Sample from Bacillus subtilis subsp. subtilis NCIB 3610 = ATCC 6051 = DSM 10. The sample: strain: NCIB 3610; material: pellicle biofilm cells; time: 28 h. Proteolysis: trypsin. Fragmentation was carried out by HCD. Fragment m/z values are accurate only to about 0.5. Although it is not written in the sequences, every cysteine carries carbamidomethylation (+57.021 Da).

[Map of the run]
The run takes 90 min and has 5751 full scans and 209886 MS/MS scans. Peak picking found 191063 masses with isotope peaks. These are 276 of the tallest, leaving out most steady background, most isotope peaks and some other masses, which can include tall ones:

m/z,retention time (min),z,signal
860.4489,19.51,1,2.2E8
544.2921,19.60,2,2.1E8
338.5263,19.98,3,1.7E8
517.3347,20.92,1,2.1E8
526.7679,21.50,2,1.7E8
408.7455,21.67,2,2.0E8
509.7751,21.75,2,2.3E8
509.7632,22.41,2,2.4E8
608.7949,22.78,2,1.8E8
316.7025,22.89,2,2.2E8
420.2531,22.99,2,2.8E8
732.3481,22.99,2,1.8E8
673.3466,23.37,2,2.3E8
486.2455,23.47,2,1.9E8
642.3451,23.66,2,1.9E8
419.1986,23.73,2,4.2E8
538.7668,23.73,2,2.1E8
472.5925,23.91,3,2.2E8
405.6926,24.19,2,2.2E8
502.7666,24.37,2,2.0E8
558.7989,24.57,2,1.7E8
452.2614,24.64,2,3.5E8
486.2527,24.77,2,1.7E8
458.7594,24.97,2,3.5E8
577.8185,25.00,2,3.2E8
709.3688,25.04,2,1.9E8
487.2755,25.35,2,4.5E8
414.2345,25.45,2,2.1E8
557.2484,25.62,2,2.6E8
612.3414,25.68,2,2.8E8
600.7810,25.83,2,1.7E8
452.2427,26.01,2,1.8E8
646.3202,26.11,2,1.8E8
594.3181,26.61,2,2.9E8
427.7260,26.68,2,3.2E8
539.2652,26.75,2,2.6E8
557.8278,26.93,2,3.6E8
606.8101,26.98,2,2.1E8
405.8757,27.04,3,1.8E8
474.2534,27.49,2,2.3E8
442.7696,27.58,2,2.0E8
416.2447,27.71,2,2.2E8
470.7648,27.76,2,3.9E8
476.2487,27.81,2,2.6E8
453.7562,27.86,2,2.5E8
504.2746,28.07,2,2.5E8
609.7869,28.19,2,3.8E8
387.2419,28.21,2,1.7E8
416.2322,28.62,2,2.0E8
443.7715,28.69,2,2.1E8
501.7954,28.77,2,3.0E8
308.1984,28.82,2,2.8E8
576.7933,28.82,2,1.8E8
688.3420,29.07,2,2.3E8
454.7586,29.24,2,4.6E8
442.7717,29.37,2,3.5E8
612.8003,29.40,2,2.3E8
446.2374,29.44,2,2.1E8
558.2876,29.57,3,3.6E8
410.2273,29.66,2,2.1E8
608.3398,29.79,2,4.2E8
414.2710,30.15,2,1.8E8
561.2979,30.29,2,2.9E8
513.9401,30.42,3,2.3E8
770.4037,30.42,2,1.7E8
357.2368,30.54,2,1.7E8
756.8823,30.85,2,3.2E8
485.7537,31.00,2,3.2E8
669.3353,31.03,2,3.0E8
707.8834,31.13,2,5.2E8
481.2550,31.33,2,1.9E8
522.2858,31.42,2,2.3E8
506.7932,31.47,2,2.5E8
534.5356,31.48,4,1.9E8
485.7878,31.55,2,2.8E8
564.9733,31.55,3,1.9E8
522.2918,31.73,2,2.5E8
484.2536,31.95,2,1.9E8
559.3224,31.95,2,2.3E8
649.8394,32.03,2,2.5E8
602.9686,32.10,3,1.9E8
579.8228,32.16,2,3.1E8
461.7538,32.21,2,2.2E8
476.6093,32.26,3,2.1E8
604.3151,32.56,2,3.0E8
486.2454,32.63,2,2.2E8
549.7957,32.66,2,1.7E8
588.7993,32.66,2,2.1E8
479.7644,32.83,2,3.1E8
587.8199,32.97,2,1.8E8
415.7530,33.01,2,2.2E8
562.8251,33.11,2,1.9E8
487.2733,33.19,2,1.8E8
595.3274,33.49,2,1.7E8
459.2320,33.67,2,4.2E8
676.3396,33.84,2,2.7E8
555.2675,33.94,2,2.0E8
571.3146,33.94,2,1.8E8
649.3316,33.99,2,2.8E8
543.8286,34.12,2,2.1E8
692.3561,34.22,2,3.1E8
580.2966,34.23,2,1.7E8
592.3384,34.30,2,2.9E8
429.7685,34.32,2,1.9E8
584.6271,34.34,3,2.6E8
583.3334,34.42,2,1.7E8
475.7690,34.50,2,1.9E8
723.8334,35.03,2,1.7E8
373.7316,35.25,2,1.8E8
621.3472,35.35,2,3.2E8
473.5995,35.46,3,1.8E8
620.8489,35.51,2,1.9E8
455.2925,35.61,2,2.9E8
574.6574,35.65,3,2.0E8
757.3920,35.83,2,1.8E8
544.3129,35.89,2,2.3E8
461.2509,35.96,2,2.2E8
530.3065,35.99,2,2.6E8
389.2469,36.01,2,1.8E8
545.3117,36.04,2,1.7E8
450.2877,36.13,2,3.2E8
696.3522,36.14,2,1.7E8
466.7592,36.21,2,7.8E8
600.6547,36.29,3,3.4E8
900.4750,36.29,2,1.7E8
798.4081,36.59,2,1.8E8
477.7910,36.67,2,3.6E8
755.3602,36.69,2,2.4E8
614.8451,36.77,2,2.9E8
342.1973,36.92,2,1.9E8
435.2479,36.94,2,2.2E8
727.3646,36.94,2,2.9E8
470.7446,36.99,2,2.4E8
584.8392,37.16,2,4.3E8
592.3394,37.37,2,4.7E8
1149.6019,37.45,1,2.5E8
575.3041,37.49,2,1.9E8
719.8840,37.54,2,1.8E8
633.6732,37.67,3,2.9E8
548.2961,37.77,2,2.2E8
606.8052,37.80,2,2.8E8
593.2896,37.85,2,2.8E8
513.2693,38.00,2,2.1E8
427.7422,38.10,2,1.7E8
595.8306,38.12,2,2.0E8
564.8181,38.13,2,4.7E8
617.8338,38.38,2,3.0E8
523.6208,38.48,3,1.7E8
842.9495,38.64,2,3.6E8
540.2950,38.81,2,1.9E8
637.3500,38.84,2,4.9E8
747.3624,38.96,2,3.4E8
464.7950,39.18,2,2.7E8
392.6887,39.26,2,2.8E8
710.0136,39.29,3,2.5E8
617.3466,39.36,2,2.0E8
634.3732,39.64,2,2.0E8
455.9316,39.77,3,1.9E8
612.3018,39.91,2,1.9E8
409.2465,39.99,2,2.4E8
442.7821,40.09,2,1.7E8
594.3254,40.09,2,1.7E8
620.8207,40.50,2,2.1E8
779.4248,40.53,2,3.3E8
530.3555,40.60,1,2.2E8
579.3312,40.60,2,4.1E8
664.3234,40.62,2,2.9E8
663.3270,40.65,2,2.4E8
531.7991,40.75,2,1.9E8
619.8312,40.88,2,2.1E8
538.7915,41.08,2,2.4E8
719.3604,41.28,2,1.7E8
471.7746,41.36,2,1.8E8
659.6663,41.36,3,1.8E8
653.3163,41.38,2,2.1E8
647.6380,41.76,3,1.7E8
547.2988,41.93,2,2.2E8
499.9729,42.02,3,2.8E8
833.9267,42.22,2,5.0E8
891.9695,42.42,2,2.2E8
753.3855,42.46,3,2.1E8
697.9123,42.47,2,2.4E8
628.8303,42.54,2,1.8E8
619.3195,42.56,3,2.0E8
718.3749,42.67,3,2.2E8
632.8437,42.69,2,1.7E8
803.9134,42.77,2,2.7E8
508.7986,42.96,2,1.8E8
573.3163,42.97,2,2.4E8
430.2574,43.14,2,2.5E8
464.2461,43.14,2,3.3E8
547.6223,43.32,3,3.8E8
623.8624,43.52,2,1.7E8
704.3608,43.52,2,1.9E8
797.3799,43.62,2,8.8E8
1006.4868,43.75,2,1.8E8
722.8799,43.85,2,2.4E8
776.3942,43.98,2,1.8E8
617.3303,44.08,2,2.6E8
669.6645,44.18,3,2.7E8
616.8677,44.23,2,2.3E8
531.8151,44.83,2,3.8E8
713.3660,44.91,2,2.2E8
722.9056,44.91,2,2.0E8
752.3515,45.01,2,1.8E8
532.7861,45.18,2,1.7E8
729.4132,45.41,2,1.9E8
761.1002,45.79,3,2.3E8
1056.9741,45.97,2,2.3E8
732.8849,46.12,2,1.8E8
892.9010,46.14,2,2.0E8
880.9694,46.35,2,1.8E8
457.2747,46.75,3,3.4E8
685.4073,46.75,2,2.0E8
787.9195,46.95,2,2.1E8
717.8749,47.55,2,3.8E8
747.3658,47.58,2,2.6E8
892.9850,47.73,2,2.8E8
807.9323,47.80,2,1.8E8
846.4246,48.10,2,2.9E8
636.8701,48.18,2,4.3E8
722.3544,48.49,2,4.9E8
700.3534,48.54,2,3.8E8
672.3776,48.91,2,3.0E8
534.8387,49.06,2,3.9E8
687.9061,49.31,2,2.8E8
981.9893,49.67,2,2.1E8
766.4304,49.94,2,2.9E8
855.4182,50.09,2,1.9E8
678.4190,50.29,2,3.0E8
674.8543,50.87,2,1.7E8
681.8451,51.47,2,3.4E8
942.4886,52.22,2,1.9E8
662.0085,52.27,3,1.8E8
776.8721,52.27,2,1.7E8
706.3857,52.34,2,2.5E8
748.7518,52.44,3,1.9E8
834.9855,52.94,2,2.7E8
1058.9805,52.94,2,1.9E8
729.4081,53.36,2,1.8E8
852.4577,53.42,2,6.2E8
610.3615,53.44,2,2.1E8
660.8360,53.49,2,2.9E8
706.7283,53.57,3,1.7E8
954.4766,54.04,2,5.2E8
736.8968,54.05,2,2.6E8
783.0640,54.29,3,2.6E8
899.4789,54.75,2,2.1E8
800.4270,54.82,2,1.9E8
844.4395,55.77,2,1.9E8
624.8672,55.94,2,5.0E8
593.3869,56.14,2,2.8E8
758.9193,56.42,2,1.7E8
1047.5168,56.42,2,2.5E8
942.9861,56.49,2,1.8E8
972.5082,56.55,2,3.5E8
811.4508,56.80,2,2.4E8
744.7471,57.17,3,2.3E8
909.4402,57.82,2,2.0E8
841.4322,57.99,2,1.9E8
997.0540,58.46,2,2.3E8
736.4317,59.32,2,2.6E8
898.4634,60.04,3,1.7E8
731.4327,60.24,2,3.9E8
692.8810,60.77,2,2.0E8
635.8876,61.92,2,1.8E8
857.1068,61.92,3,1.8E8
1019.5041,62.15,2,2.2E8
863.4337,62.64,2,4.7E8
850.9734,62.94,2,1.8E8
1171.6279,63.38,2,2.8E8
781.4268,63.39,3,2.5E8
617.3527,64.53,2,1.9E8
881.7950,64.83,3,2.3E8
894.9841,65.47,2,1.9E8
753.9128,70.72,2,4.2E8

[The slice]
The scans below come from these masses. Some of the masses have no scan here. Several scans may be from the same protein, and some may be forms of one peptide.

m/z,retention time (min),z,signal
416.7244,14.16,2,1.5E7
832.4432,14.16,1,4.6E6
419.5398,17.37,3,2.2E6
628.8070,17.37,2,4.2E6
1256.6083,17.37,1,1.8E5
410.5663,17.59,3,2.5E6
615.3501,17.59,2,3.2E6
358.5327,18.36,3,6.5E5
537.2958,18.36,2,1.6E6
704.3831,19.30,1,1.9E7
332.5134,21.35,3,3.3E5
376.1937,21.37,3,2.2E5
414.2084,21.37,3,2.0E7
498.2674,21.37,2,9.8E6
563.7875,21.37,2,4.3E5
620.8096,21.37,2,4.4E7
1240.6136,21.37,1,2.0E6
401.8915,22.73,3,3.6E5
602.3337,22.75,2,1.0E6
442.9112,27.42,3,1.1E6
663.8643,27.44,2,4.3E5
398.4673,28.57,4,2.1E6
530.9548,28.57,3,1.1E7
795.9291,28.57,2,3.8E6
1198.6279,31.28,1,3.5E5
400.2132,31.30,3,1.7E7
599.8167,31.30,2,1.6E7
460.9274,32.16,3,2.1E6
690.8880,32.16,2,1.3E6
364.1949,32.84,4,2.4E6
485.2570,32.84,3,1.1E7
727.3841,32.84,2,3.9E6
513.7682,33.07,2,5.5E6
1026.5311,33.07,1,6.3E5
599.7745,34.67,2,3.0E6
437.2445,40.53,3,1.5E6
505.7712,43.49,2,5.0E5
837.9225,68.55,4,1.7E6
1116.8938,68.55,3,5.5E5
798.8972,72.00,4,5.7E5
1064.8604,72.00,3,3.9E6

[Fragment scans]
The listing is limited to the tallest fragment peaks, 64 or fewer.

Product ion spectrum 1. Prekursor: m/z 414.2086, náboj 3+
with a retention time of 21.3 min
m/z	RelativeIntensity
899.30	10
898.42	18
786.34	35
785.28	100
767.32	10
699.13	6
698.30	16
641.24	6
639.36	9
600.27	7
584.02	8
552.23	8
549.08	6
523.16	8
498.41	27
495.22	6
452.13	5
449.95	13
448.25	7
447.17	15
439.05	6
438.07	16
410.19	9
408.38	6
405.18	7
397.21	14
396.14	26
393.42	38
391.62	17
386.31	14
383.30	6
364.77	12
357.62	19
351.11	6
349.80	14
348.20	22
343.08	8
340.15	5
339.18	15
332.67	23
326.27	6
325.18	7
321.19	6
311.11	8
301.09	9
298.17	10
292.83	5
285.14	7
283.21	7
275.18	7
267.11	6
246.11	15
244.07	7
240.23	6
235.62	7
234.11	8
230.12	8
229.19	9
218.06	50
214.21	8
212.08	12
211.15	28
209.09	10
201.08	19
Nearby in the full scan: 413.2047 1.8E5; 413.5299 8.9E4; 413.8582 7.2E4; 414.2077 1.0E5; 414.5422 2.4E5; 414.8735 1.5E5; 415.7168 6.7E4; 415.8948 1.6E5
Peak assignments:
m/z 218.06: a2
m/z 234.11: y2
m/z 246.11: b2
m/z 292.83: y6^2
m/z 301.09: b6^2
m/z 321.19: y7^2
m/z 325.18: b3-18
m/z 332.67: y11^3
m/z 343.08: b3
m/z 348.20: y4
m/z 349.80: y8^2
m/z 393.42: y9^2
m/z 438.07: b4-18 or b9-18^2
m/z 447.17: y5
m/z 449.95: y10^2
m/z 495.22: b11-18^2
m/z 498.41: y11^2
m/z 600.27: b6
m/z 641.24: y7
m/z 698.30: y8
m/z 699.13: y8 iso1
m/z 767.32: y9-18
m/z 785.28: y9
m/z 786.34: y9 iso1
m/z 898.42: y10
m/z 899.30: y10 iso1
Top hit: NMPISGGHVGGSK
Confidence: almost certain
Lower-ranked matches: n/a

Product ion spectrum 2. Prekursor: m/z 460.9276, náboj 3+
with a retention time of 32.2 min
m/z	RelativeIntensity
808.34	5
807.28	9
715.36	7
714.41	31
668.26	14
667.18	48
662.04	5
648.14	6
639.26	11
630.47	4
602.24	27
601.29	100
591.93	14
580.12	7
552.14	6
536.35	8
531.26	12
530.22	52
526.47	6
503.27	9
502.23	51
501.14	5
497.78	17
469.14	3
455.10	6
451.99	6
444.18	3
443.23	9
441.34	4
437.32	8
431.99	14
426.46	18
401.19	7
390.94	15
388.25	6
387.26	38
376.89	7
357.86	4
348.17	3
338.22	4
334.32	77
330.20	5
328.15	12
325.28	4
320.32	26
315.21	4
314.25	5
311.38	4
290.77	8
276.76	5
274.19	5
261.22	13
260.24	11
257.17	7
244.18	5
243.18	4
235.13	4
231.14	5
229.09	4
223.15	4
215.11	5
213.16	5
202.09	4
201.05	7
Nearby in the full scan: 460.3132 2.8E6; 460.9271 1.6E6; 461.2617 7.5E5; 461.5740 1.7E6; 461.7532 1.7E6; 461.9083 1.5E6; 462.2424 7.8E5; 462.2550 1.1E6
Peak assignments:
m/z 274.19: y2
m/z 330.20: b2
m/z 334.32: b5^2
m/z 357.86: y6^2
m/z 387.26: y3
m/z 388.25: y3 iso1
m/z 390.94: b6^2
m/z 401.19: b3
m/z 426.46: y7^2
m/z 497.78: b8^2
m/z 502.23: y4
m/z 503.27: y4 iso1
m/z 530.22: b4
m/z 531.26: b4 iso1
m/z 591.93: y10^2
m/z 601.29: y5
m/z 602.24: y5 iso1
m/z 667.18: b5
m/z 668.26: b5 iso1
m/z 714.41: y6
m/z 715.36: y6 iso1
Top hit: K(but)MAEHIVDLVR
Confidence: highly likely
Lower-ranked matches: n/a

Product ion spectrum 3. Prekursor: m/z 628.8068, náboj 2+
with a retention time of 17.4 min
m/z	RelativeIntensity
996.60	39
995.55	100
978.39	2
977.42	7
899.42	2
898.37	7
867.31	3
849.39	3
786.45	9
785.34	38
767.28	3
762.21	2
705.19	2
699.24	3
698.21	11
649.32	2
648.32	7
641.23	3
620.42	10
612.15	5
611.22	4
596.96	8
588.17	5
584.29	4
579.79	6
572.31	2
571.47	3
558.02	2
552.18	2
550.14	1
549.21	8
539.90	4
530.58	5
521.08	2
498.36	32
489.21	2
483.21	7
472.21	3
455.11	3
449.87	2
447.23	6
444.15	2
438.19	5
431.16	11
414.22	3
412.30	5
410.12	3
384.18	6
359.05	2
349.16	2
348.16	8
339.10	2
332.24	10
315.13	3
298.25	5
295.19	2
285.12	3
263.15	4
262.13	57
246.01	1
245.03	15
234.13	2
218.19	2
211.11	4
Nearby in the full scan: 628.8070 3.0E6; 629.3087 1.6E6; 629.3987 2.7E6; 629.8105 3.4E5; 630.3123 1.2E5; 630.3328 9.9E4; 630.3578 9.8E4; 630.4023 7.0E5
Relative to scan 1, this peptide measures about 16.00 Da heavier. Shared peaks include that scan's y4, y5, y7, y8, y9, y10 and y11^2. Shifted by that mass: scan 1's b2 to 262.13.
Peak assignments:
m/z 245.03: b2-17
m/z 262.13: b2
m/z 348.16: y4
m/z 447.23: y5
m/z 455.11: b4-17
m/z 472.21: b4
m/z 498.36: y11^2
m/z 584.29: y6
m/z 641.23: y7
m/z 698.21: y8
m/z 699.24: y8 iso1
m/z 767.28: y9-18
m/z 785.34: y9
m/z 786.45: y9 iso1
m/z 898.37: y10
m/z 899.42: y10 iso1
m/z 977.42: y11-18
m/z 995.55: y11
m/z 996.60: y11 iso1
Top hit: NM(ox)PISGGHVGGSK
Confidence: almost certain
Lower-ranked matches: n/a

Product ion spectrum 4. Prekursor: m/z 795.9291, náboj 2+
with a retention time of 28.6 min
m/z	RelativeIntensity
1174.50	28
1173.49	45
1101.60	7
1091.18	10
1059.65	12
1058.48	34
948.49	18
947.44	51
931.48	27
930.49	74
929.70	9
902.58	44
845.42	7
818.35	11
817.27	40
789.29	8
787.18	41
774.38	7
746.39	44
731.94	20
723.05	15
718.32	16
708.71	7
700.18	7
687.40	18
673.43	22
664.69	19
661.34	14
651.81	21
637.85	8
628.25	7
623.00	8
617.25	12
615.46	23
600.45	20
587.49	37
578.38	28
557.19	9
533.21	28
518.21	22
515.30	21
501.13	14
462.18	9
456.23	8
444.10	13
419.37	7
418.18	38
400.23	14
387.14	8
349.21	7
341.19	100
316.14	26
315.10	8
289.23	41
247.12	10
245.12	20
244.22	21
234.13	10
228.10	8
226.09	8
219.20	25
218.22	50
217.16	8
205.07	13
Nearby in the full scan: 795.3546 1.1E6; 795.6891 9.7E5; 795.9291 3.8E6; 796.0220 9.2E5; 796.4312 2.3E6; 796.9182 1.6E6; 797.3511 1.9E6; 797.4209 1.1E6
Peak assignments:
m/z 218.22: y2
m/z 247.12: b2
m/z 289.23: y3
m/z 400.23: y4-18 or b7-18^2
m/z 418.18: y4
m/z 419.37: y4 iso1
m/z 501.13: b4-17
m/z 515.30: y5-18
m/z 518.21: b4
m/z 533.21: y5
m/z 587.49: b10^2
m/z 600.45: b5-17
m/z 615.46: y11^2
m/z 617.25: b5
m/z 661.34: y6
m/z 718.32: a6
m/z 723.05: b13^2
m/z 746.39: b6
m/z 774.38: y7
m/z 787.18: precursor-18^2
m/z 817.27: b7
m/z 818.35: b7 iso1
m/z 845.42: y8
m/z 930.49: b8
m/z 931.48: b8 iso1
m/z 1058.48: b9
m/z 1059.65: b9 iso1
m/z 1173.49: b10
m/z 1174.50: b10 iso1
Top hit: VFDRVEALKDEAAK
Confidence: almost certain
Lower-ranked matches: n/a

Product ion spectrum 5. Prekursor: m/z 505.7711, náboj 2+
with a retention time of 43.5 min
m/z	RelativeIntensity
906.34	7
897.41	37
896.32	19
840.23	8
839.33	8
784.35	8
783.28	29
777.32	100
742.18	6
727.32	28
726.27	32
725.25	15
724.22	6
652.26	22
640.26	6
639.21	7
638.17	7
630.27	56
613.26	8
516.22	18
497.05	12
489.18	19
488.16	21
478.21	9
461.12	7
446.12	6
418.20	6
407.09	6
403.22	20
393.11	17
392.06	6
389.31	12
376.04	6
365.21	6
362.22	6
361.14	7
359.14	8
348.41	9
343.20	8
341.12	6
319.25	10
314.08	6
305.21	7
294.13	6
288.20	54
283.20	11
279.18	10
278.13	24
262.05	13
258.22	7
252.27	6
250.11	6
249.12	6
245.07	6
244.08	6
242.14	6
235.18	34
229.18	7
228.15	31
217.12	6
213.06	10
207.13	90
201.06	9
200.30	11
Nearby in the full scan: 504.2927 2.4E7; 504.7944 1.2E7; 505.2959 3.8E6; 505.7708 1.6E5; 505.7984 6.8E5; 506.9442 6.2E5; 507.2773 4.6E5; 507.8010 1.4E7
Peak assignments:
m/z 228.15: b2
m/z 283.20: y5^2
m/z 319.25: y3
m/z 341.12: b3-18
m/z 359.14: b3
m/z 446.12: b4
m/z 652.26: y6
m/z 783.28: y7
m/z 784.35: y7 iso1
m/z 896.32: y8
Top hit: NLMSFVTAK
Confidence: highly likely
Lower-ranked matches: n/a

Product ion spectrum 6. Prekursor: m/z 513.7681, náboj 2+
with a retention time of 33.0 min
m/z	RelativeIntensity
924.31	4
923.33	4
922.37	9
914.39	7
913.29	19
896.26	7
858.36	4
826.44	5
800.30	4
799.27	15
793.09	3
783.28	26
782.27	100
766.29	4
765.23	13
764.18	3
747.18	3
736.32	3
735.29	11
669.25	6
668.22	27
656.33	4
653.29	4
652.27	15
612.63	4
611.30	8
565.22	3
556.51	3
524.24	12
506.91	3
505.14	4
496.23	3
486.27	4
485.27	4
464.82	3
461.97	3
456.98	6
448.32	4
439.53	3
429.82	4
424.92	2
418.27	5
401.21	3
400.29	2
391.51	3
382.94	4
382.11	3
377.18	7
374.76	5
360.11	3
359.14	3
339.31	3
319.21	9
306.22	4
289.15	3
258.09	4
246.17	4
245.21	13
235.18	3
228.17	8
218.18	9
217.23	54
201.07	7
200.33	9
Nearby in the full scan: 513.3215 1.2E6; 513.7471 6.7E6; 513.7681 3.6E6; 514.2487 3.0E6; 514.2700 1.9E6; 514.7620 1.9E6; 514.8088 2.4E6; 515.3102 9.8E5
Relative to scan 5, the neutral mass is about 15.99 Da heavier. The peaks in common include scan 5's b2, y3 and y6. Moved by the same mass: scan 5's y7 to 799.27.
Peak assignments:
m/z 228.17: b2
m/z 319.21: y3
m/z 401.21: y4-17
m/z 418.27: y4
m/z 565.22: y5
m/z 652.27: y6
m/z 653.29: y6 iso1
m/z 782.27: y7-17
m/z 783.28: y7-17 iso1
m/z 799.27: y7
m/z 800.30: y7 iso1
Top hit: NLM(ox)SFVTAK
Confidence: almost certain
Lower-ranked matches: n/a

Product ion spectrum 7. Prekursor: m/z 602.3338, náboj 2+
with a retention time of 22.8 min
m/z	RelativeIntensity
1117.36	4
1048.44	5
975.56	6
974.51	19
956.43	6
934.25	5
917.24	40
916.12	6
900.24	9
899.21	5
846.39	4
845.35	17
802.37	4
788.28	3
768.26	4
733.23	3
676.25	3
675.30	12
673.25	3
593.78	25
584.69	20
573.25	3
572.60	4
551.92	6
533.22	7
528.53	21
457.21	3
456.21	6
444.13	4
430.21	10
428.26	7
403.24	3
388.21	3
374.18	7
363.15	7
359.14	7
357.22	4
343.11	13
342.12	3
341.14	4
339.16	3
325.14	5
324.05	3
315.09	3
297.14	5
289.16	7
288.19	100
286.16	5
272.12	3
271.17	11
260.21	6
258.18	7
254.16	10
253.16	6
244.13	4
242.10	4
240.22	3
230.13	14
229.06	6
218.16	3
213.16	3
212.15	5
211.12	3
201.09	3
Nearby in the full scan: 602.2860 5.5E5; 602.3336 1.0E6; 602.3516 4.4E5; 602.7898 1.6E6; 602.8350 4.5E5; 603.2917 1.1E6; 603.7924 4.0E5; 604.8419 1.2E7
Peak assignments:
m/z 212.15: b2-18
m/z 230.13: b2
m/z 258.18: y2-18
m/z 341.14: b3-18
m/z 359.14: b3
m/z 363.15: y3
m/z 388.21: a4
m/z 533.22: y5
m/z 675.30: y7
m/z 676.25: y7 iso1
m/z 845.35: y9
m/z 846.39: y9 iso1
m/z 956.43: y10-18
m/z 974.51: y10
m/z 975.56: y10 iso1
Top hit: TKEGIAAGLSEK
Confidence: almost certain
Lower-ranked matches: n/a

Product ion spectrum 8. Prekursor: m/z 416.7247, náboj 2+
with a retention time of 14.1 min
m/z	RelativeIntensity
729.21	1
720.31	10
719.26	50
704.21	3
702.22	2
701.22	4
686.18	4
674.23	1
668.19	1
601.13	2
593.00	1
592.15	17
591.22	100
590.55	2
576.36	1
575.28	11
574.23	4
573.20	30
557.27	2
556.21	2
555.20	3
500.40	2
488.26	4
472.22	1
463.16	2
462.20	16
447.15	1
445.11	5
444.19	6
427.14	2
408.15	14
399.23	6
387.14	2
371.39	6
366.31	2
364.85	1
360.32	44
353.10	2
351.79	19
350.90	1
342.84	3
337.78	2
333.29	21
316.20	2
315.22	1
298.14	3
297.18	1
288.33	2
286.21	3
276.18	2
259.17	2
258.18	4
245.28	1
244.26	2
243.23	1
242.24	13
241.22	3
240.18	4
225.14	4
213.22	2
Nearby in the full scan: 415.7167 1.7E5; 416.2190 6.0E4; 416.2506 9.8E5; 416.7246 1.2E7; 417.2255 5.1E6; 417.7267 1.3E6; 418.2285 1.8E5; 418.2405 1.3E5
Peak assignments:
m/z 225.14: b2-17
m/z 242.24: b2
m/z 258.18: y2-18
m/z 276.18: y2
m/z 316.20: y3-17
m/z 333.29: y3
m/z 360.32: y6^2
m/z 371.39: b3
m/z 444.19: y4-18
m/z 462.20: y4
m/z 463.16: y4 iso1
m/z 573.20: y5-18
m/z 591.22: y5
m/z 592.15: y5 iso1
m/z 686.18: b6
m/z 719.26: y6
m/z 720.31: y6 iso1
Top hit: LKEEGEK
Confidence: almost certain
Lower-ranked matches: n/a

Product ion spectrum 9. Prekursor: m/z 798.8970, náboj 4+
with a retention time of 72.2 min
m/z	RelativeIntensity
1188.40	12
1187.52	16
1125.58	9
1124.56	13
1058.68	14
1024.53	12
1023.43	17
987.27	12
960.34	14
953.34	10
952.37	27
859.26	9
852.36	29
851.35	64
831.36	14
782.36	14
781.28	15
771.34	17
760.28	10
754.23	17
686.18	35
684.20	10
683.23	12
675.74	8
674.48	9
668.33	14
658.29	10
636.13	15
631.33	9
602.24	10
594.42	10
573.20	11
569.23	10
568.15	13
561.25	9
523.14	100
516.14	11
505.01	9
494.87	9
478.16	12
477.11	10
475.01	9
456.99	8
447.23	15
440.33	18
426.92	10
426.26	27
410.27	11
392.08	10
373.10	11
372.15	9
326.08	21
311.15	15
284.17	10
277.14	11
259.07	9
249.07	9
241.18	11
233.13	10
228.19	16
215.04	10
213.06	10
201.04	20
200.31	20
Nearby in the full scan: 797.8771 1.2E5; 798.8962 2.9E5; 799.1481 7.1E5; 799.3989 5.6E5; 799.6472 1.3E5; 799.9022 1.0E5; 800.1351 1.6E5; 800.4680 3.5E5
Peak assignments:
m/z 228.19: b2
m/z 426.26: y7^2
m/z 561.25: b5
m/z 568.15: y4
m/z 594.42: b11^2
m/z 674.48: b6
m/z 675.74: b12^2
m/z 683.23: y5
m/z 754.23: y6
m/z 851.35: y7
m/z 852.36: y7 iso1
m/z 952.37: y8
m/z 953.34: y8 iso1
m/z 1023.43: y9
m/z 1024.53: y9 iso1
m/z 1124.56: y10
m/z 1125.58: y10 iso1
m/z 1187.52: b11
m/z 1188.40: b11 iso1
Top hit: NIPVHILAEAEYSIEEEMTATPADFFVR
Confidence: almost certain
Lower-ranked matches: n/a

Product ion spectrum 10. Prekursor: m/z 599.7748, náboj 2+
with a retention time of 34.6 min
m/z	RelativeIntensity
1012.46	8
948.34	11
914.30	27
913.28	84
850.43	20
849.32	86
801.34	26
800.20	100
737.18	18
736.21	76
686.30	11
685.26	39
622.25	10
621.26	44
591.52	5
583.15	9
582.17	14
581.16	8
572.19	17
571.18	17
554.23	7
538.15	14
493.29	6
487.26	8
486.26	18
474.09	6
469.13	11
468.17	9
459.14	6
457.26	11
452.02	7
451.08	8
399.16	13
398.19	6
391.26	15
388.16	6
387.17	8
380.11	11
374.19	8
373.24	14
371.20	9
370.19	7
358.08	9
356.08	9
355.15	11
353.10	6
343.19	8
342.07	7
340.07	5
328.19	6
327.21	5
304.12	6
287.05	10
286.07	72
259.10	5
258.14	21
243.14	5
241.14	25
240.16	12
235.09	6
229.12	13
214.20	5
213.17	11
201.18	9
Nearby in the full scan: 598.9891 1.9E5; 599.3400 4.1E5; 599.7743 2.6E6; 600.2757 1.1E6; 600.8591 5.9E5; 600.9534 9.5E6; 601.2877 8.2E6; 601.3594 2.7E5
Peak assignments:
m/z 258.14: a3
m/z 286.07: b3
m/z 304.12: y2
m/z 343.19: y5^2
m/z 371.20: a4
m/z 391.26: y3
m/z 399.16: b4
m/z 457.26: y7^2
m/z 538.15: y4
m/z 685.26: y5
m/z 686.30: y5 iso1
m/z 800.20: y6
m/z 801.34: y6 iso1
m/z 913.28: y7
m/z 914.30: y7 iso1
m/z 1012.46: y8
Top hit: DAVIDFM(ox)SER
Confidence: almost certain
Lower-ranked matches: n/a

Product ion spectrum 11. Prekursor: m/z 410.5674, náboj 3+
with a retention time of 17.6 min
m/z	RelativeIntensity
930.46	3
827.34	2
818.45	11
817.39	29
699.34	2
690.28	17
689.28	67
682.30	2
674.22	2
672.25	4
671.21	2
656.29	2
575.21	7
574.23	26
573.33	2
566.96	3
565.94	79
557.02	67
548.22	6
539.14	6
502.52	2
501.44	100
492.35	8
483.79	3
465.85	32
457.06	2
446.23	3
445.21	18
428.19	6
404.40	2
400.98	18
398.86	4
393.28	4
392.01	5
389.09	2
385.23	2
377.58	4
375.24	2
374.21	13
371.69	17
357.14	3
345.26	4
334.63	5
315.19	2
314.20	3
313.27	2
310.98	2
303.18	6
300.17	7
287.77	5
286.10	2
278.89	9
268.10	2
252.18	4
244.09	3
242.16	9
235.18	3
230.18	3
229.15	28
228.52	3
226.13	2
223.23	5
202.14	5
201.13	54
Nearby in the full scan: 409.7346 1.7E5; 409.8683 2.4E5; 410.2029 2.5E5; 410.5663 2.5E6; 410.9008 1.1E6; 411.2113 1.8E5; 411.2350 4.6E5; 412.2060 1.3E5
Peak assignments:
m/z 201.13: a2
m/z 229.15: b2
m/z 278.89: y5-18^2
m/z 286.10: y2-17
m/z 287.77: y5^2
m/z 300.17: b3
m/z 303.18: y2
m/z 345.26: y6^2
m/z 357.14: y3-17
m/z 374.21: y3
m/z 375.24: y3 iso1
m/z 393.28: b7^2
m/z 428.19: y4-17
m/z 445.21: y4
m/z 446.23: y4 iso1
m/z 465.85: y8^2
m/z 501.44: y9^2
m/z 565.94: y10^2
m/z 574.23: y5
m/z 575.21: y5 iso1
m/z 656.29: b6
m/z 672.25: y6-17
m/z 689.28: y6
m/z 690.28: y6 iso1
m/z 817.39: y7
m/z 818.45: y7 iso1
m/z 930.46: y8
Top hit: VEALKDEAAKR
Confidence: almost certain
Lower-ranked matches: n/a

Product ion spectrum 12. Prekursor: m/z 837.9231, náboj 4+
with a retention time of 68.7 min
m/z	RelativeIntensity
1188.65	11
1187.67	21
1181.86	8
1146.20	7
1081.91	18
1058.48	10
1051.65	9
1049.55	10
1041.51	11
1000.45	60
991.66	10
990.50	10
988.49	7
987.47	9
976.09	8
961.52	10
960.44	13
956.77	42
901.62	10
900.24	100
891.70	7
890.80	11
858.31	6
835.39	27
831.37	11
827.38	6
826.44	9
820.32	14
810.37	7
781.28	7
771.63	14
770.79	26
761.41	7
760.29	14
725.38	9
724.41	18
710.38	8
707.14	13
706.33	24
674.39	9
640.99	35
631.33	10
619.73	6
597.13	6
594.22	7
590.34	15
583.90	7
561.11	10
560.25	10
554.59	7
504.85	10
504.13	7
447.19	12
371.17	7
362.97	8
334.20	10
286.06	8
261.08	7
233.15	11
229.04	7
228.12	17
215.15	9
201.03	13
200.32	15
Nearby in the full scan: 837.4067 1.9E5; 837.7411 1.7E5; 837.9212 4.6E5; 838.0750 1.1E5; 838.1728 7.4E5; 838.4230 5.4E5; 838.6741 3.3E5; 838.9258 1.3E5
Against scan 9, this peptide measures about 156.10 Da heavier. Shared peaks include scan 9's b2, b6 and b11. Shifted by that mass: scan 9's y4 to 724.41 (y5 here).
Peak assignments:
m/z 228.12: b2
m/z 362.97: y5^2
m/z 560.25: y4-17
m/z 590.34: y10^2
m/z 640.99: y11^2
m/z 674.39: b6
m/z 706.33: y5-18 or y12^2
m/z 724.41: y5
m/z 725.38: y5 iso1
m/z 831.37: y21^3 or b15-18^2
m/z 835.39: y14^2
m/z 900.24: y15^2
m/z 956.77: y16^2
m/z 960.44: b17-18^2
m/z 976.09: y25^3
m/z 987.47: b9
m/z 990.50: y8-17
m/z 1000.45: y17^2
m/z 1041.51: b10-17 or y27^3
m/z 1058.48: b10
m/z 1081.91: y18^2
m/z 1146.20: y19^2
m/z 1181.86: y20^2
m/z 1187.67: b11
m/z 1188.65: b11 iso1
Top hit: NIPVHILAEAEYSIEEEMTATPADFFVRR
Confidence: almost certain
Lower-ranked matches: n/a

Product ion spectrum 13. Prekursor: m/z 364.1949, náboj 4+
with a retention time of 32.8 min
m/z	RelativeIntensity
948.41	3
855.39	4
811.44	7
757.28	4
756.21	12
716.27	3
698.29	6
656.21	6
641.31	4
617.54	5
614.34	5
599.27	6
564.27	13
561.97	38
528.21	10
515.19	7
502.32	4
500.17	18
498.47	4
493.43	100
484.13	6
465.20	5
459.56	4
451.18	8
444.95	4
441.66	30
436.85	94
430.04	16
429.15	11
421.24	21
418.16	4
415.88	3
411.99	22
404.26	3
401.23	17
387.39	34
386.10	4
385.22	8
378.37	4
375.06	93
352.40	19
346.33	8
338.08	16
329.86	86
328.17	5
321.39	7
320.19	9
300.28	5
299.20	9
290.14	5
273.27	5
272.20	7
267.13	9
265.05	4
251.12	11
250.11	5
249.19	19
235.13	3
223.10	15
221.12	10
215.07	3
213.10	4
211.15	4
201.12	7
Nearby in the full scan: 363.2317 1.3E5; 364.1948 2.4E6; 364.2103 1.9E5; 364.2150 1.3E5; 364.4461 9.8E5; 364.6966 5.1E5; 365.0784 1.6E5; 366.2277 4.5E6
Peak assignments:
m/z 272.20: y2-18
m/z 290.14: y2
m/z 329.86: y5^2
m/z 375.06: y9^3
m/z 387.39: y6^2
m/z 429.15: y3-17
m/z 436.85: y7^2
m/z 441.66: y11^3
m/z 451.18: b4-18
m/z 493.43: y8^2
m/z 528.21: y4-17
m/z 561.97: y9^2
m/z 564.27: b5-18
Top hit: MAEHIVDLVRDR
Confidence: almost certain
Lower-ranked matches: n/a

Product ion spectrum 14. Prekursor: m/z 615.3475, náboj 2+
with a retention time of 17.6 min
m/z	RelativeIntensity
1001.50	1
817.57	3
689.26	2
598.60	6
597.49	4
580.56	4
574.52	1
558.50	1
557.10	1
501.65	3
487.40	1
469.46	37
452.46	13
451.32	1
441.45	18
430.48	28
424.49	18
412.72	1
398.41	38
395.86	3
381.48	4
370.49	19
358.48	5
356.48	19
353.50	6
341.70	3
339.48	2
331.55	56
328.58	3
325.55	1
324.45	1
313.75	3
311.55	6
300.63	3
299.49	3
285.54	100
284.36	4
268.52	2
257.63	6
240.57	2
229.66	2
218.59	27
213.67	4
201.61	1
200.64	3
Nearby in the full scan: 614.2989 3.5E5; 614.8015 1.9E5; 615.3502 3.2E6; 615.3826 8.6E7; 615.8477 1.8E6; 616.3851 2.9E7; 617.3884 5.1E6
Peak assignments:
m/z 356.48: y3-18
m/z 689.26: y6
m/z 817.57: y7
Top hit: VEALKDEAAKR
Confidence: highly likely
Lower-ranked matches: n/a

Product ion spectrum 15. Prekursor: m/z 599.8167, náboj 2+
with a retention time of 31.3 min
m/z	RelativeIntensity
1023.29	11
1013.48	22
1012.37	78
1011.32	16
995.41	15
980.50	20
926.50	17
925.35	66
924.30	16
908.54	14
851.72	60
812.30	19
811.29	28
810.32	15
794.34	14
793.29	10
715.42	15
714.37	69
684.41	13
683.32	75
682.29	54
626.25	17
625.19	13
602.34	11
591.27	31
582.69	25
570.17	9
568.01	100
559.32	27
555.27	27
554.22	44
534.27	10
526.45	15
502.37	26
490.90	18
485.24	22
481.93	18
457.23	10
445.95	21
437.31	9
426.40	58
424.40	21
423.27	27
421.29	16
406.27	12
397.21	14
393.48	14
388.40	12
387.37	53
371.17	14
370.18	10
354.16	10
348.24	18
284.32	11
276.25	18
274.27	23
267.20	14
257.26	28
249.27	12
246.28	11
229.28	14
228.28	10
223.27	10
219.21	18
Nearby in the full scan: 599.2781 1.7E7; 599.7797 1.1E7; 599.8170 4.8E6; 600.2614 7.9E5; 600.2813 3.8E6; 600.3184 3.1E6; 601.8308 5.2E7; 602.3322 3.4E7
Against scan 2, the neutral mass is about 182.14 Da lighter. Shared peaks include scan 2's y2, y3, y4, y6 and y7^2. Moved by the same mass: scan 2's b3 to 219.21 (b2 here), b4 to 348.24 (b3 here), b5 to 485.24 (b4 here).
Peak assignments:
m/z 219.21: b2
m/z 257.26: y2-17
m/z 274.27: y2
m/z 348.24: b3
m/z 387.37: y3
m/z 388.40: y3 iso1
m/z 426.40: y7^2
m/z 457.23: a4
m/z 485.24: b4
m/z 490.90: y8^2
m/z 502.37: y4
m/z 526.45: y9^2
m/z 591.27: precursor-18^2
m/z 714.37: y6
m/z 715.42: y6 iso1
m/z 794.34: b7-18
m/z 851.72: y7
m/z 925.35: b8
m/z 926.50: b8 iso1
m/z 980.50: y8
Top hit: M(ox)AEHIVDLVR
Confidence: almost certain
Lower-ranked matches: n/a

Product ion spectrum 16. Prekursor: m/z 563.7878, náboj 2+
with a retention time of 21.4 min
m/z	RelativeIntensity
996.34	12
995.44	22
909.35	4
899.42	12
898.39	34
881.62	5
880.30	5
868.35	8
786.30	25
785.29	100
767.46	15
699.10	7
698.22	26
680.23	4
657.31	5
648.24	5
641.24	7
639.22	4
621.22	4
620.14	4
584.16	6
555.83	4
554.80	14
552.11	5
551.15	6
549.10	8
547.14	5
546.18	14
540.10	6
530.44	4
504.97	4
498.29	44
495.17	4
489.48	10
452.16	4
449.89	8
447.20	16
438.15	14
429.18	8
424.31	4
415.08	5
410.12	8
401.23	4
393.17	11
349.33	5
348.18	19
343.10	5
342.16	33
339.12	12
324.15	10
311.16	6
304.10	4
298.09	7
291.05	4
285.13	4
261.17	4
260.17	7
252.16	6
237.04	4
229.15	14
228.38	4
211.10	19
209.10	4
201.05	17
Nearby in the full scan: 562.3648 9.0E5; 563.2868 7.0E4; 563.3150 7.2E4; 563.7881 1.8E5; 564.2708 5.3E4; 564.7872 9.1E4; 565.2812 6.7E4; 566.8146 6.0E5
Relative to scan 1, the neutral mass is about 114.04 Da lighter. The two peak together, so the shorter may have broken off the longer in the ion source. Recurring here: that scan's y5, y7, y8, y9, y9^2, y10, y10^2 and y11^2. Moved by the same mass: scan 1's b3 to 229.15 (b2 here).
Peak assignments:
m/z 201.05: a2
m/z 211.10: b2-18
m/z 229.15: b2
m/z 291.05: y3
m/z 324.15: b3-18
m/z 342.16: b3
m/z 348.18: y4
m/z 393.17: y9^2
m/z 401.23: a4
m/z 429.18: b4
m/z 447.20: y5
m/z 449.89: y10^2
m/z 498.29: y11^2
m/z 554.80: precursor-18^2
m/z 584.16: y6
m/z 641.24: y7
m/z 680.23: b7
m/z 698.22: y8
m/z 699.10: y8 iso1
m/z 785.29: y9
m/z 786.30: y9 iso1
m/z 898.39: y10
m/z 899.42: y10 iso1
m/z 995.44: y11
m/z 996.34: y11 iso1
Top hit: MPISGGHVGGSK
Confidence: almost certain
Lower-ranked matches: n/a

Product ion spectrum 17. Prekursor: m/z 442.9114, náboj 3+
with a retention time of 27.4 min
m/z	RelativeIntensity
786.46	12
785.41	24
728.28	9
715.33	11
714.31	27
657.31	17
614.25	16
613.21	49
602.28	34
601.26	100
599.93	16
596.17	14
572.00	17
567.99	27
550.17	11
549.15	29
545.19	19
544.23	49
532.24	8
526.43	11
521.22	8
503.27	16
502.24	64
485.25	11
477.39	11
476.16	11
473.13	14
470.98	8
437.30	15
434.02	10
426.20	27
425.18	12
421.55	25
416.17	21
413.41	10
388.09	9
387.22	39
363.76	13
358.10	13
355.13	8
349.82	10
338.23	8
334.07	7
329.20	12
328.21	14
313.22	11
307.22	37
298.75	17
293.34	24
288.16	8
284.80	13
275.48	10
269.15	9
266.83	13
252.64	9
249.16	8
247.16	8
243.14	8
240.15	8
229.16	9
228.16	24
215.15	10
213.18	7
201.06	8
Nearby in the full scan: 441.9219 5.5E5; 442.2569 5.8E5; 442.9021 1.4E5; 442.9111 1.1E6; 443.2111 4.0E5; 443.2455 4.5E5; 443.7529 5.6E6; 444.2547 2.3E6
Relative to scan 15, this peptide measures about 128.09 Da heavier. The peaks in common include scan 15's y3, y4, y6, y7^2 and y9^2. Moved by the same mass: scan 15's b3 to 476.16 (b4 here), b4 to 613.21 (b5 here).
Peak assignments:
m/z 307.22: b5^2
m/z 363.76: b6^2
m/z 387.22: y3
m/z 388.09: y3 iso1
m/z 413.41: b7^2
m/z 426.20: y7^2
m/z 470.98: b8^2
m/z 476.16: b4
m/z 485.25: y4-17
m/z 502.24: y4
m/z 503.27: y4 iso1
m/z 526.43: y9^2
m/z 599.93: y10^2
m/z 601.26: y5
m/z 602.28: y5 iso1
m/z 613.21: b5
m/z 614.25: b5 iso1
m/z 714.31: y6
m/z 715.33: y6 iso1
Top hit: KM(ox)AEHIVDLVR
Confidence: almost certain
Lower-ranked matches: n/a

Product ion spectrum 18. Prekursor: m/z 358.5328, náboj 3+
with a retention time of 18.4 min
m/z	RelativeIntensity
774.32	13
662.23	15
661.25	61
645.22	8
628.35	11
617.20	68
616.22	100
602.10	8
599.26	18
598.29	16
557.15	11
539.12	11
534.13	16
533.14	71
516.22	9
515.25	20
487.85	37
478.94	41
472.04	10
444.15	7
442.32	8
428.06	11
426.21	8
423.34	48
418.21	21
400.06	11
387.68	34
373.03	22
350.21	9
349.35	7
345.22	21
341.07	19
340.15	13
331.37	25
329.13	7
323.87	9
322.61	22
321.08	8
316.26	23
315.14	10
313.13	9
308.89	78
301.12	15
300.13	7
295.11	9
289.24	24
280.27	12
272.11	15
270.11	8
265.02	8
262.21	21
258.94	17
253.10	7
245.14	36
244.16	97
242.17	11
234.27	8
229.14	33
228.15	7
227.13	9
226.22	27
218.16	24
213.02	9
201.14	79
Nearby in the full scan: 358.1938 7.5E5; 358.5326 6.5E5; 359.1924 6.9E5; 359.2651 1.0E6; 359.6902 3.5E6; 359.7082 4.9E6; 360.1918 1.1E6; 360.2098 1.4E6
Against scan 11, this peptide measures about 156.10 Da lighter. The peaks in common include scan 11's b2 and b3. Shifted by that mass: that scan's y3 to 218.16 (y2 here), y4 to 289.24 (y3 here), y5 to 418.21 (y4 here), y6 to 533.14 (y5 here), y7 to 661.25 (y6 here).
Peak assignments:
m/z 201.14: a2
m/z 218.16: y2
m/z 229.14: b2
m/z 272.11: a3 or y3-17
m/z 289.24: y3
m/z 300.13: b3
m/z 331.37: y6^2
m/z 387.68: y7^2
m/z 418.21: y4
m/z 423.34: y8^2
m/z 487.85: y9^2
m/z 533.14: y5
m/z 534.13: y5 iso1
m/z 661.25: y6
m/z 662.23: y6 iso1
Top hit: VEALKDEAAK
Confidence: almost certain
Lower-ranked matches: n/a

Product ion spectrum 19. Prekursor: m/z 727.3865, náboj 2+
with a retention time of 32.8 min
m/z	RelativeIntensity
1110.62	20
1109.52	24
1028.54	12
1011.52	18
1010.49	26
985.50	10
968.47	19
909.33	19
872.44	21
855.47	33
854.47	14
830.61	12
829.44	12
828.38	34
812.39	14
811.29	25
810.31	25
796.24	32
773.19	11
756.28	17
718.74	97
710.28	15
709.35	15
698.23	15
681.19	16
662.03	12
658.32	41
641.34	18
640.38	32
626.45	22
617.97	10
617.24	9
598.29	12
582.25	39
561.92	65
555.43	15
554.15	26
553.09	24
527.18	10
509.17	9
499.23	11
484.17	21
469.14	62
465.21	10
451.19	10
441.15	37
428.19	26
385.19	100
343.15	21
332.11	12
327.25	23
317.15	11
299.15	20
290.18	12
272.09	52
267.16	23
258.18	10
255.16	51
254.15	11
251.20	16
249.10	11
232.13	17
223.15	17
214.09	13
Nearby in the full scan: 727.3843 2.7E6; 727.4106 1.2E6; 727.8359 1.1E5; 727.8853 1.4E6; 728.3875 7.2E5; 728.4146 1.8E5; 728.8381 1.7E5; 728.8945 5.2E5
Peak assignments:
m/z 272.09: y2-18
m/z 290.18: y2
m/z 332.11: b3
m/z 441.15: a4
m/z 451.19: b4-18
m/z 469.14: b4
m/z 554.15: a5
m/z 561.92: y9^2
m/z 582.25: b5
m/z 626.45: y10^2
m/z 640.38: b11^2 or y5-18
m/z 658.32: y5
m/z 662.03: y11^2
m/z 718.74: precursor-18^2
m/z 796.24: b7
m/z 854.47: y7-18
m/z 872.44: y7
m/z 909.33: b8
m/z 968.47: y8-17
m/z 985.50: y8
Top hit: MAEHIVDLVRDR
Confidence: almost certain
Lower-ranked matches: n/a

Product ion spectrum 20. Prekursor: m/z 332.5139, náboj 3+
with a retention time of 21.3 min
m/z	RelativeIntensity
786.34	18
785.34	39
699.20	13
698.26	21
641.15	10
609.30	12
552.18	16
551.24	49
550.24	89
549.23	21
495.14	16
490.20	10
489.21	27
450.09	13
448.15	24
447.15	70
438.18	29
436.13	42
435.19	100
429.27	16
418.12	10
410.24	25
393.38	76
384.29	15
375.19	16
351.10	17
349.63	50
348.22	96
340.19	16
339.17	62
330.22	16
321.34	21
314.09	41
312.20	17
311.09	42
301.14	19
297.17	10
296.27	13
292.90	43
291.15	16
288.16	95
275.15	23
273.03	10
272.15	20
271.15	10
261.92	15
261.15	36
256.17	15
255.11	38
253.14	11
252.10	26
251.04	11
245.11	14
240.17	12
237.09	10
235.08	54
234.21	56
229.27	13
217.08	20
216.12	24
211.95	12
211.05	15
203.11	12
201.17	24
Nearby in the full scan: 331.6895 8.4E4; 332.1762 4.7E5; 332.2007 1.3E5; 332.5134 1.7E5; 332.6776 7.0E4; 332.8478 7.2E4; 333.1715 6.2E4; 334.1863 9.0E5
Compared with scan 16, the neutral mass is about 131.04 Da lighter. Recurring here: that scan's y3, y4, y5, y8, y9 and y9^2. Shifted by that mass: scan 16's b3 to 211.05 (b2 here), b7 to 549.23 (b6 here).
Peak assignments:
m/z 211.05: b2
m/z 234.21: y2
m/z 275.15: b6^2
m/z 291.15: y3
m/z 292.90: y6^2
m/z 321.34: y7^2
m/z 348.22: y4
m/z 349.63: y8^2
m/z 393.38: y9^2
m/z 447.15: y5
m/z 448.15: y5 iso1
m/z 549.23: b6
m/z 698.26: y8
m/z 785.34: y9
m/z 786.34: y9 iso1
Top hit: PISGGHVGGSK
Confidence: almost certain
Lower-ranked matches: n/a

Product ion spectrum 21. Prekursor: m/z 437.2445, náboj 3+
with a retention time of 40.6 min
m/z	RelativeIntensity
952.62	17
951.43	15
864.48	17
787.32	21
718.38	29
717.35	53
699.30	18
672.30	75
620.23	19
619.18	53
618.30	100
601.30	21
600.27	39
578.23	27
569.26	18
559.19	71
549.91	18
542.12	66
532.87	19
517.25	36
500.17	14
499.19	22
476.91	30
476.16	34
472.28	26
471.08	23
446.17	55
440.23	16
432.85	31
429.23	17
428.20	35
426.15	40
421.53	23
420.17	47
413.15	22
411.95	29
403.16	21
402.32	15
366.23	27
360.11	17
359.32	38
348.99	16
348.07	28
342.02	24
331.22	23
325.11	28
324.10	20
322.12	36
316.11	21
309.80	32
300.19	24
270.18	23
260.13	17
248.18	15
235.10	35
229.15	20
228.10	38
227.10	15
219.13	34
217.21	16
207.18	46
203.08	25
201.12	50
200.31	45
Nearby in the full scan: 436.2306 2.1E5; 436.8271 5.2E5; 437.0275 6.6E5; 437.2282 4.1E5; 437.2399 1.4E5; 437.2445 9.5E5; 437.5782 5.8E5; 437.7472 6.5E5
Against scan 5, this peptide measures about 299.18 Da heavier. The peaks in common include that scan's b2. Moved by the same mass: scan 5's y3 to 618.30 (y5 here), y6 to 951.43 (y8 here).
Peak assignments:
m/z 228.10: b2
m/z 248.18: y2
m/z 309.80: y5^2
m/z 359.32: y6^2
m/z 432.85: y7^2 or b8^2
m/z 446.17: b4 or y3
m/z 476.16: y8^2
m/z 517.25: y4
m/z 542.12: y9^2
m/z 618.30: y5
m/z 619.18: y5 iso1
m/z 717.35: y6
m/z 718.38: y6 iso1
m/z 864.48: y7
m/z 951.43: y8
Top hit: NLMSFVTAK(but)TK
Confidence: about even
Lower-ranked matches: NLMSFVTAKTK(but) [less likely]
The peaks do not settle the modification site.

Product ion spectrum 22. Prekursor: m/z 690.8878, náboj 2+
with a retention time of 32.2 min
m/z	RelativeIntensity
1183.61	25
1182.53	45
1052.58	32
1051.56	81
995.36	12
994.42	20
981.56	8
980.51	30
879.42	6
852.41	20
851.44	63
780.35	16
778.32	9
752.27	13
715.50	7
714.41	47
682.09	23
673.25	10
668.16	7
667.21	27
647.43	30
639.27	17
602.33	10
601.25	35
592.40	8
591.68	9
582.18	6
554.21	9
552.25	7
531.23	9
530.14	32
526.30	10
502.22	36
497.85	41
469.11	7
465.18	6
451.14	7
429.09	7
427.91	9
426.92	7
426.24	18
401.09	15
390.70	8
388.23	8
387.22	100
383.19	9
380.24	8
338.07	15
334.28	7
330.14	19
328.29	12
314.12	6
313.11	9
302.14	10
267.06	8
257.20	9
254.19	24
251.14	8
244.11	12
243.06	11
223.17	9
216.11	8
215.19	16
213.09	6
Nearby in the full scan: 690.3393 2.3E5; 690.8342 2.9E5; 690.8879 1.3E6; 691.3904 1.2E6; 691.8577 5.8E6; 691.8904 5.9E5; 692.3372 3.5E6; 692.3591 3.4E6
The same neutral mass as scan 2, in a different charge state and at about the same time. The peaks in common include scan 2's b6^2, b8^2, y3, y4, y5, y6, y7^2 and y10^2.
Peak assignments:
m/z 302.14: a2
m/z 313.11: b2-17
m/z 330.14: b2
m/z 334.28: b5^2
m/z 383.19: b3-18
m/z 387.22: y3
m/z 388.23: y3 iso1
m/z 390.70: b6^2
m/z 401.09: b3
m/z 426.24: y7^2
m/z 497.85: b8^2
m/z 502.22: y4
m/z 526.30: y9^2
m/z 530.14: b4
m/z 531.23: b4 iso1
m/z 554.21: b9^2
m/z 591.68: y10^2
m/z 601.25: y5
m/z 602.33: y5 iso1
m/z 639.27: a5
m/z 667.21: b5
m/z 668.16: b5 iso1
m/z 682.09: precursor-18^2
m/z 714.41: y6
m/z 715.50: y6 iso1
m/z 780.35: b6
m/z 851.44: y7
m/z 852.41: y7 iso1
m/z 879.42: b7
m/z 980.51: y8
m/z 981.56: y8 iso1
m/z 994.42: b8
m/z 995.36: b8 iso1
m/z 1051.56: y9
m/z 1052.58: y9 iso1
m/z 1182.53: y10
m/z 1183.61: y10 iso1
Top hit: K(but)MAEHIVDLVR
Confidence: highly likely
Lower-ranked matches: n/a

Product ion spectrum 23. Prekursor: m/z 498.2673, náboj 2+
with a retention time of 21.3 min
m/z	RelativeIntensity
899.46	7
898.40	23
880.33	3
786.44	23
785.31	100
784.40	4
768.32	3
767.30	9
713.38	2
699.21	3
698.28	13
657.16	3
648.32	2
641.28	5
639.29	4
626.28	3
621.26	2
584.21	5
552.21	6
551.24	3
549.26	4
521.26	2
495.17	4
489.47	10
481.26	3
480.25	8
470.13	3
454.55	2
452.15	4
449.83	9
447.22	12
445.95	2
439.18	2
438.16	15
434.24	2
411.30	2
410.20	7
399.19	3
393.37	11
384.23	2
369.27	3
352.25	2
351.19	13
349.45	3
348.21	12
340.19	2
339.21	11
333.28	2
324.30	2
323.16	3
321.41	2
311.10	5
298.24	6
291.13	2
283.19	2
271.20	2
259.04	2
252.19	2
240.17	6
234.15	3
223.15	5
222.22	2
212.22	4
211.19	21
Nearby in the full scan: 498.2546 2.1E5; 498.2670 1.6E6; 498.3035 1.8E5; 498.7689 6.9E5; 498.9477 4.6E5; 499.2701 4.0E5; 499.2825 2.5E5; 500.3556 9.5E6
Same neutral mass as scan 20, at another charge and at about the same time. Shared peaks include scan 20's b6, y2, y3, y4, y5, y8, y9 and y9^2.
Peak assignments:
m/z 211.19: b2
m/z 234.15: y2
m/z 291.13: y3
m/z 298.24: b3
m/z 348.21: y4
m/z 393.37: y9^2
m/z 447.22: y5
m/z 449.83: y10^2
m/z 489.47: precursor-18^2
m/z 521.26: a6
m/z 549.26: b6
m/z 584.21: y6
m/z 641.28: y7
m/z 648.32: b7
m/z 698.28: y8
m/z 699.21: y8 iso1
m/z 767.30: y9-18
m/z 785.31: y9
m/z 786.44: y9 iso1
m/z 880.33: y10-18
m/z 898.40: y10
m/z 899.46: y10 iso1
Top hit: PISGGHVGGSK
Confidence: almost certain
Lower-ranked matches: n/a

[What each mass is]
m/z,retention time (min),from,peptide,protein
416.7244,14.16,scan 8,LKEEGEK,glpD
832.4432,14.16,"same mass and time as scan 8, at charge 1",LKEEGEK,glpD
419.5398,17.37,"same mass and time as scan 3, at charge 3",NM(ox)PISGGHVGGSK,glpD
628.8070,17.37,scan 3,NM(ox)PISGGHVGGSK,glpD
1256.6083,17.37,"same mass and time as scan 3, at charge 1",NM(ox)PISGGHVGGSK,glpD
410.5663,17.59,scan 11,VEALKDEAAKR,glpD
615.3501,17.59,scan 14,VEALKDEAAKR,glpD
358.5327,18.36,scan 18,VEALKDEAAK,glpD
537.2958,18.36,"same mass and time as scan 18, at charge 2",VEALKDEAAK,glpD
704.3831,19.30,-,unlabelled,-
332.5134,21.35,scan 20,PISGGHVGGSK,glpD
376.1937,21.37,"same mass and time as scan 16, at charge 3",MPISGGHVGGSK,glpD
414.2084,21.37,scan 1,NMPISGGHVGGSK,glpD
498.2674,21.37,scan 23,PISGGHVGGSK,glpD
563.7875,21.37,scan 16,MPISGGHVGGSK,glpD
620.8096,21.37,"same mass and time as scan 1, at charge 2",NMPISGGHVGGSK,glpD
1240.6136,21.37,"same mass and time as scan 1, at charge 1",NMPISGGHVGGSK,glpD
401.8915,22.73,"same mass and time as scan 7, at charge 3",TKEGIAAGLSEK,glpD
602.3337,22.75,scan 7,TKEGIAAGLSEK,glpD
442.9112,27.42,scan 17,KM(ox)AEHIVDLVR,glpD
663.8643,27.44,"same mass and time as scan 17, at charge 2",KM(ox)AEHIVDLVR,glpD
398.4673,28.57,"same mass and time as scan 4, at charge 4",VFDRVEALKDEAAK,glpD
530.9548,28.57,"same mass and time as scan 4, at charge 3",VFDRVEALKDEAAK,glpD
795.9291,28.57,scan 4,VFDRVEALKDEAAK,glpD
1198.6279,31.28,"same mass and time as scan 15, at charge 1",M(ox)AEHIVDLVR,glpD
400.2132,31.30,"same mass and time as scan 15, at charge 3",M(ox)AEHIVDLVR,glpD
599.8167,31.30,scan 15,M(ox)AEHIVDLVR,glpD
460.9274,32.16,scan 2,K(but)MAEHIVDLVR,glpD
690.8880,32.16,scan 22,K(but)MAEHIVDLVR,glpD
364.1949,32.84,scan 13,MAEHIVDLVRDR,glpD
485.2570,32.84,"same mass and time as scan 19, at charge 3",MAEHIVDLVRDR,glpD
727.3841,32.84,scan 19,MAEHIVDLVRDR,glpD
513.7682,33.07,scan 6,NLM(ox)SFVTAK,glpD
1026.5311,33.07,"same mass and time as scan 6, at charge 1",NLM(ox)SFVTAK,glpD
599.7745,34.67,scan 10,DAVIDFM(ox)SER,glpD
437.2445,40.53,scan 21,NLMSFVTAK(but)TK (uncertain),"glpD, if the peptide is right"
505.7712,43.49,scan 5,NLMSFVTAK,glpD
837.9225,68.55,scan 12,NIPVHILAEAEYSIEEEMTATPADFFVRR,glpD
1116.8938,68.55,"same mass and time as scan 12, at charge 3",NIPVHILAEAEYSIEEEMTATPADFFVRR,glpD
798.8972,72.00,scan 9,NIPVHILAEAEYSIEEEMTATPADFFVR,glpD
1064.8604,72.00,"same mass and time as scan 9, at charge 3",NIPVHILAEAEYSIEEEMTATPADFFVR,glpD

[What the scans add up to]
- Scans 1, 2, 3, 4, 5, 6, 7, 8, 9, 10, 11, 12, 13, 14, 15, 16, 17, 18, 19, 20, 22 and 23: 15 peptides of Aerobic glycerol-3-phosphate dehydrogenase (glpD, P18158). These scans cover residues 382-401, 410-443, 459-502 and 518-527 of its 555 residues. Scan 21 may belong here too.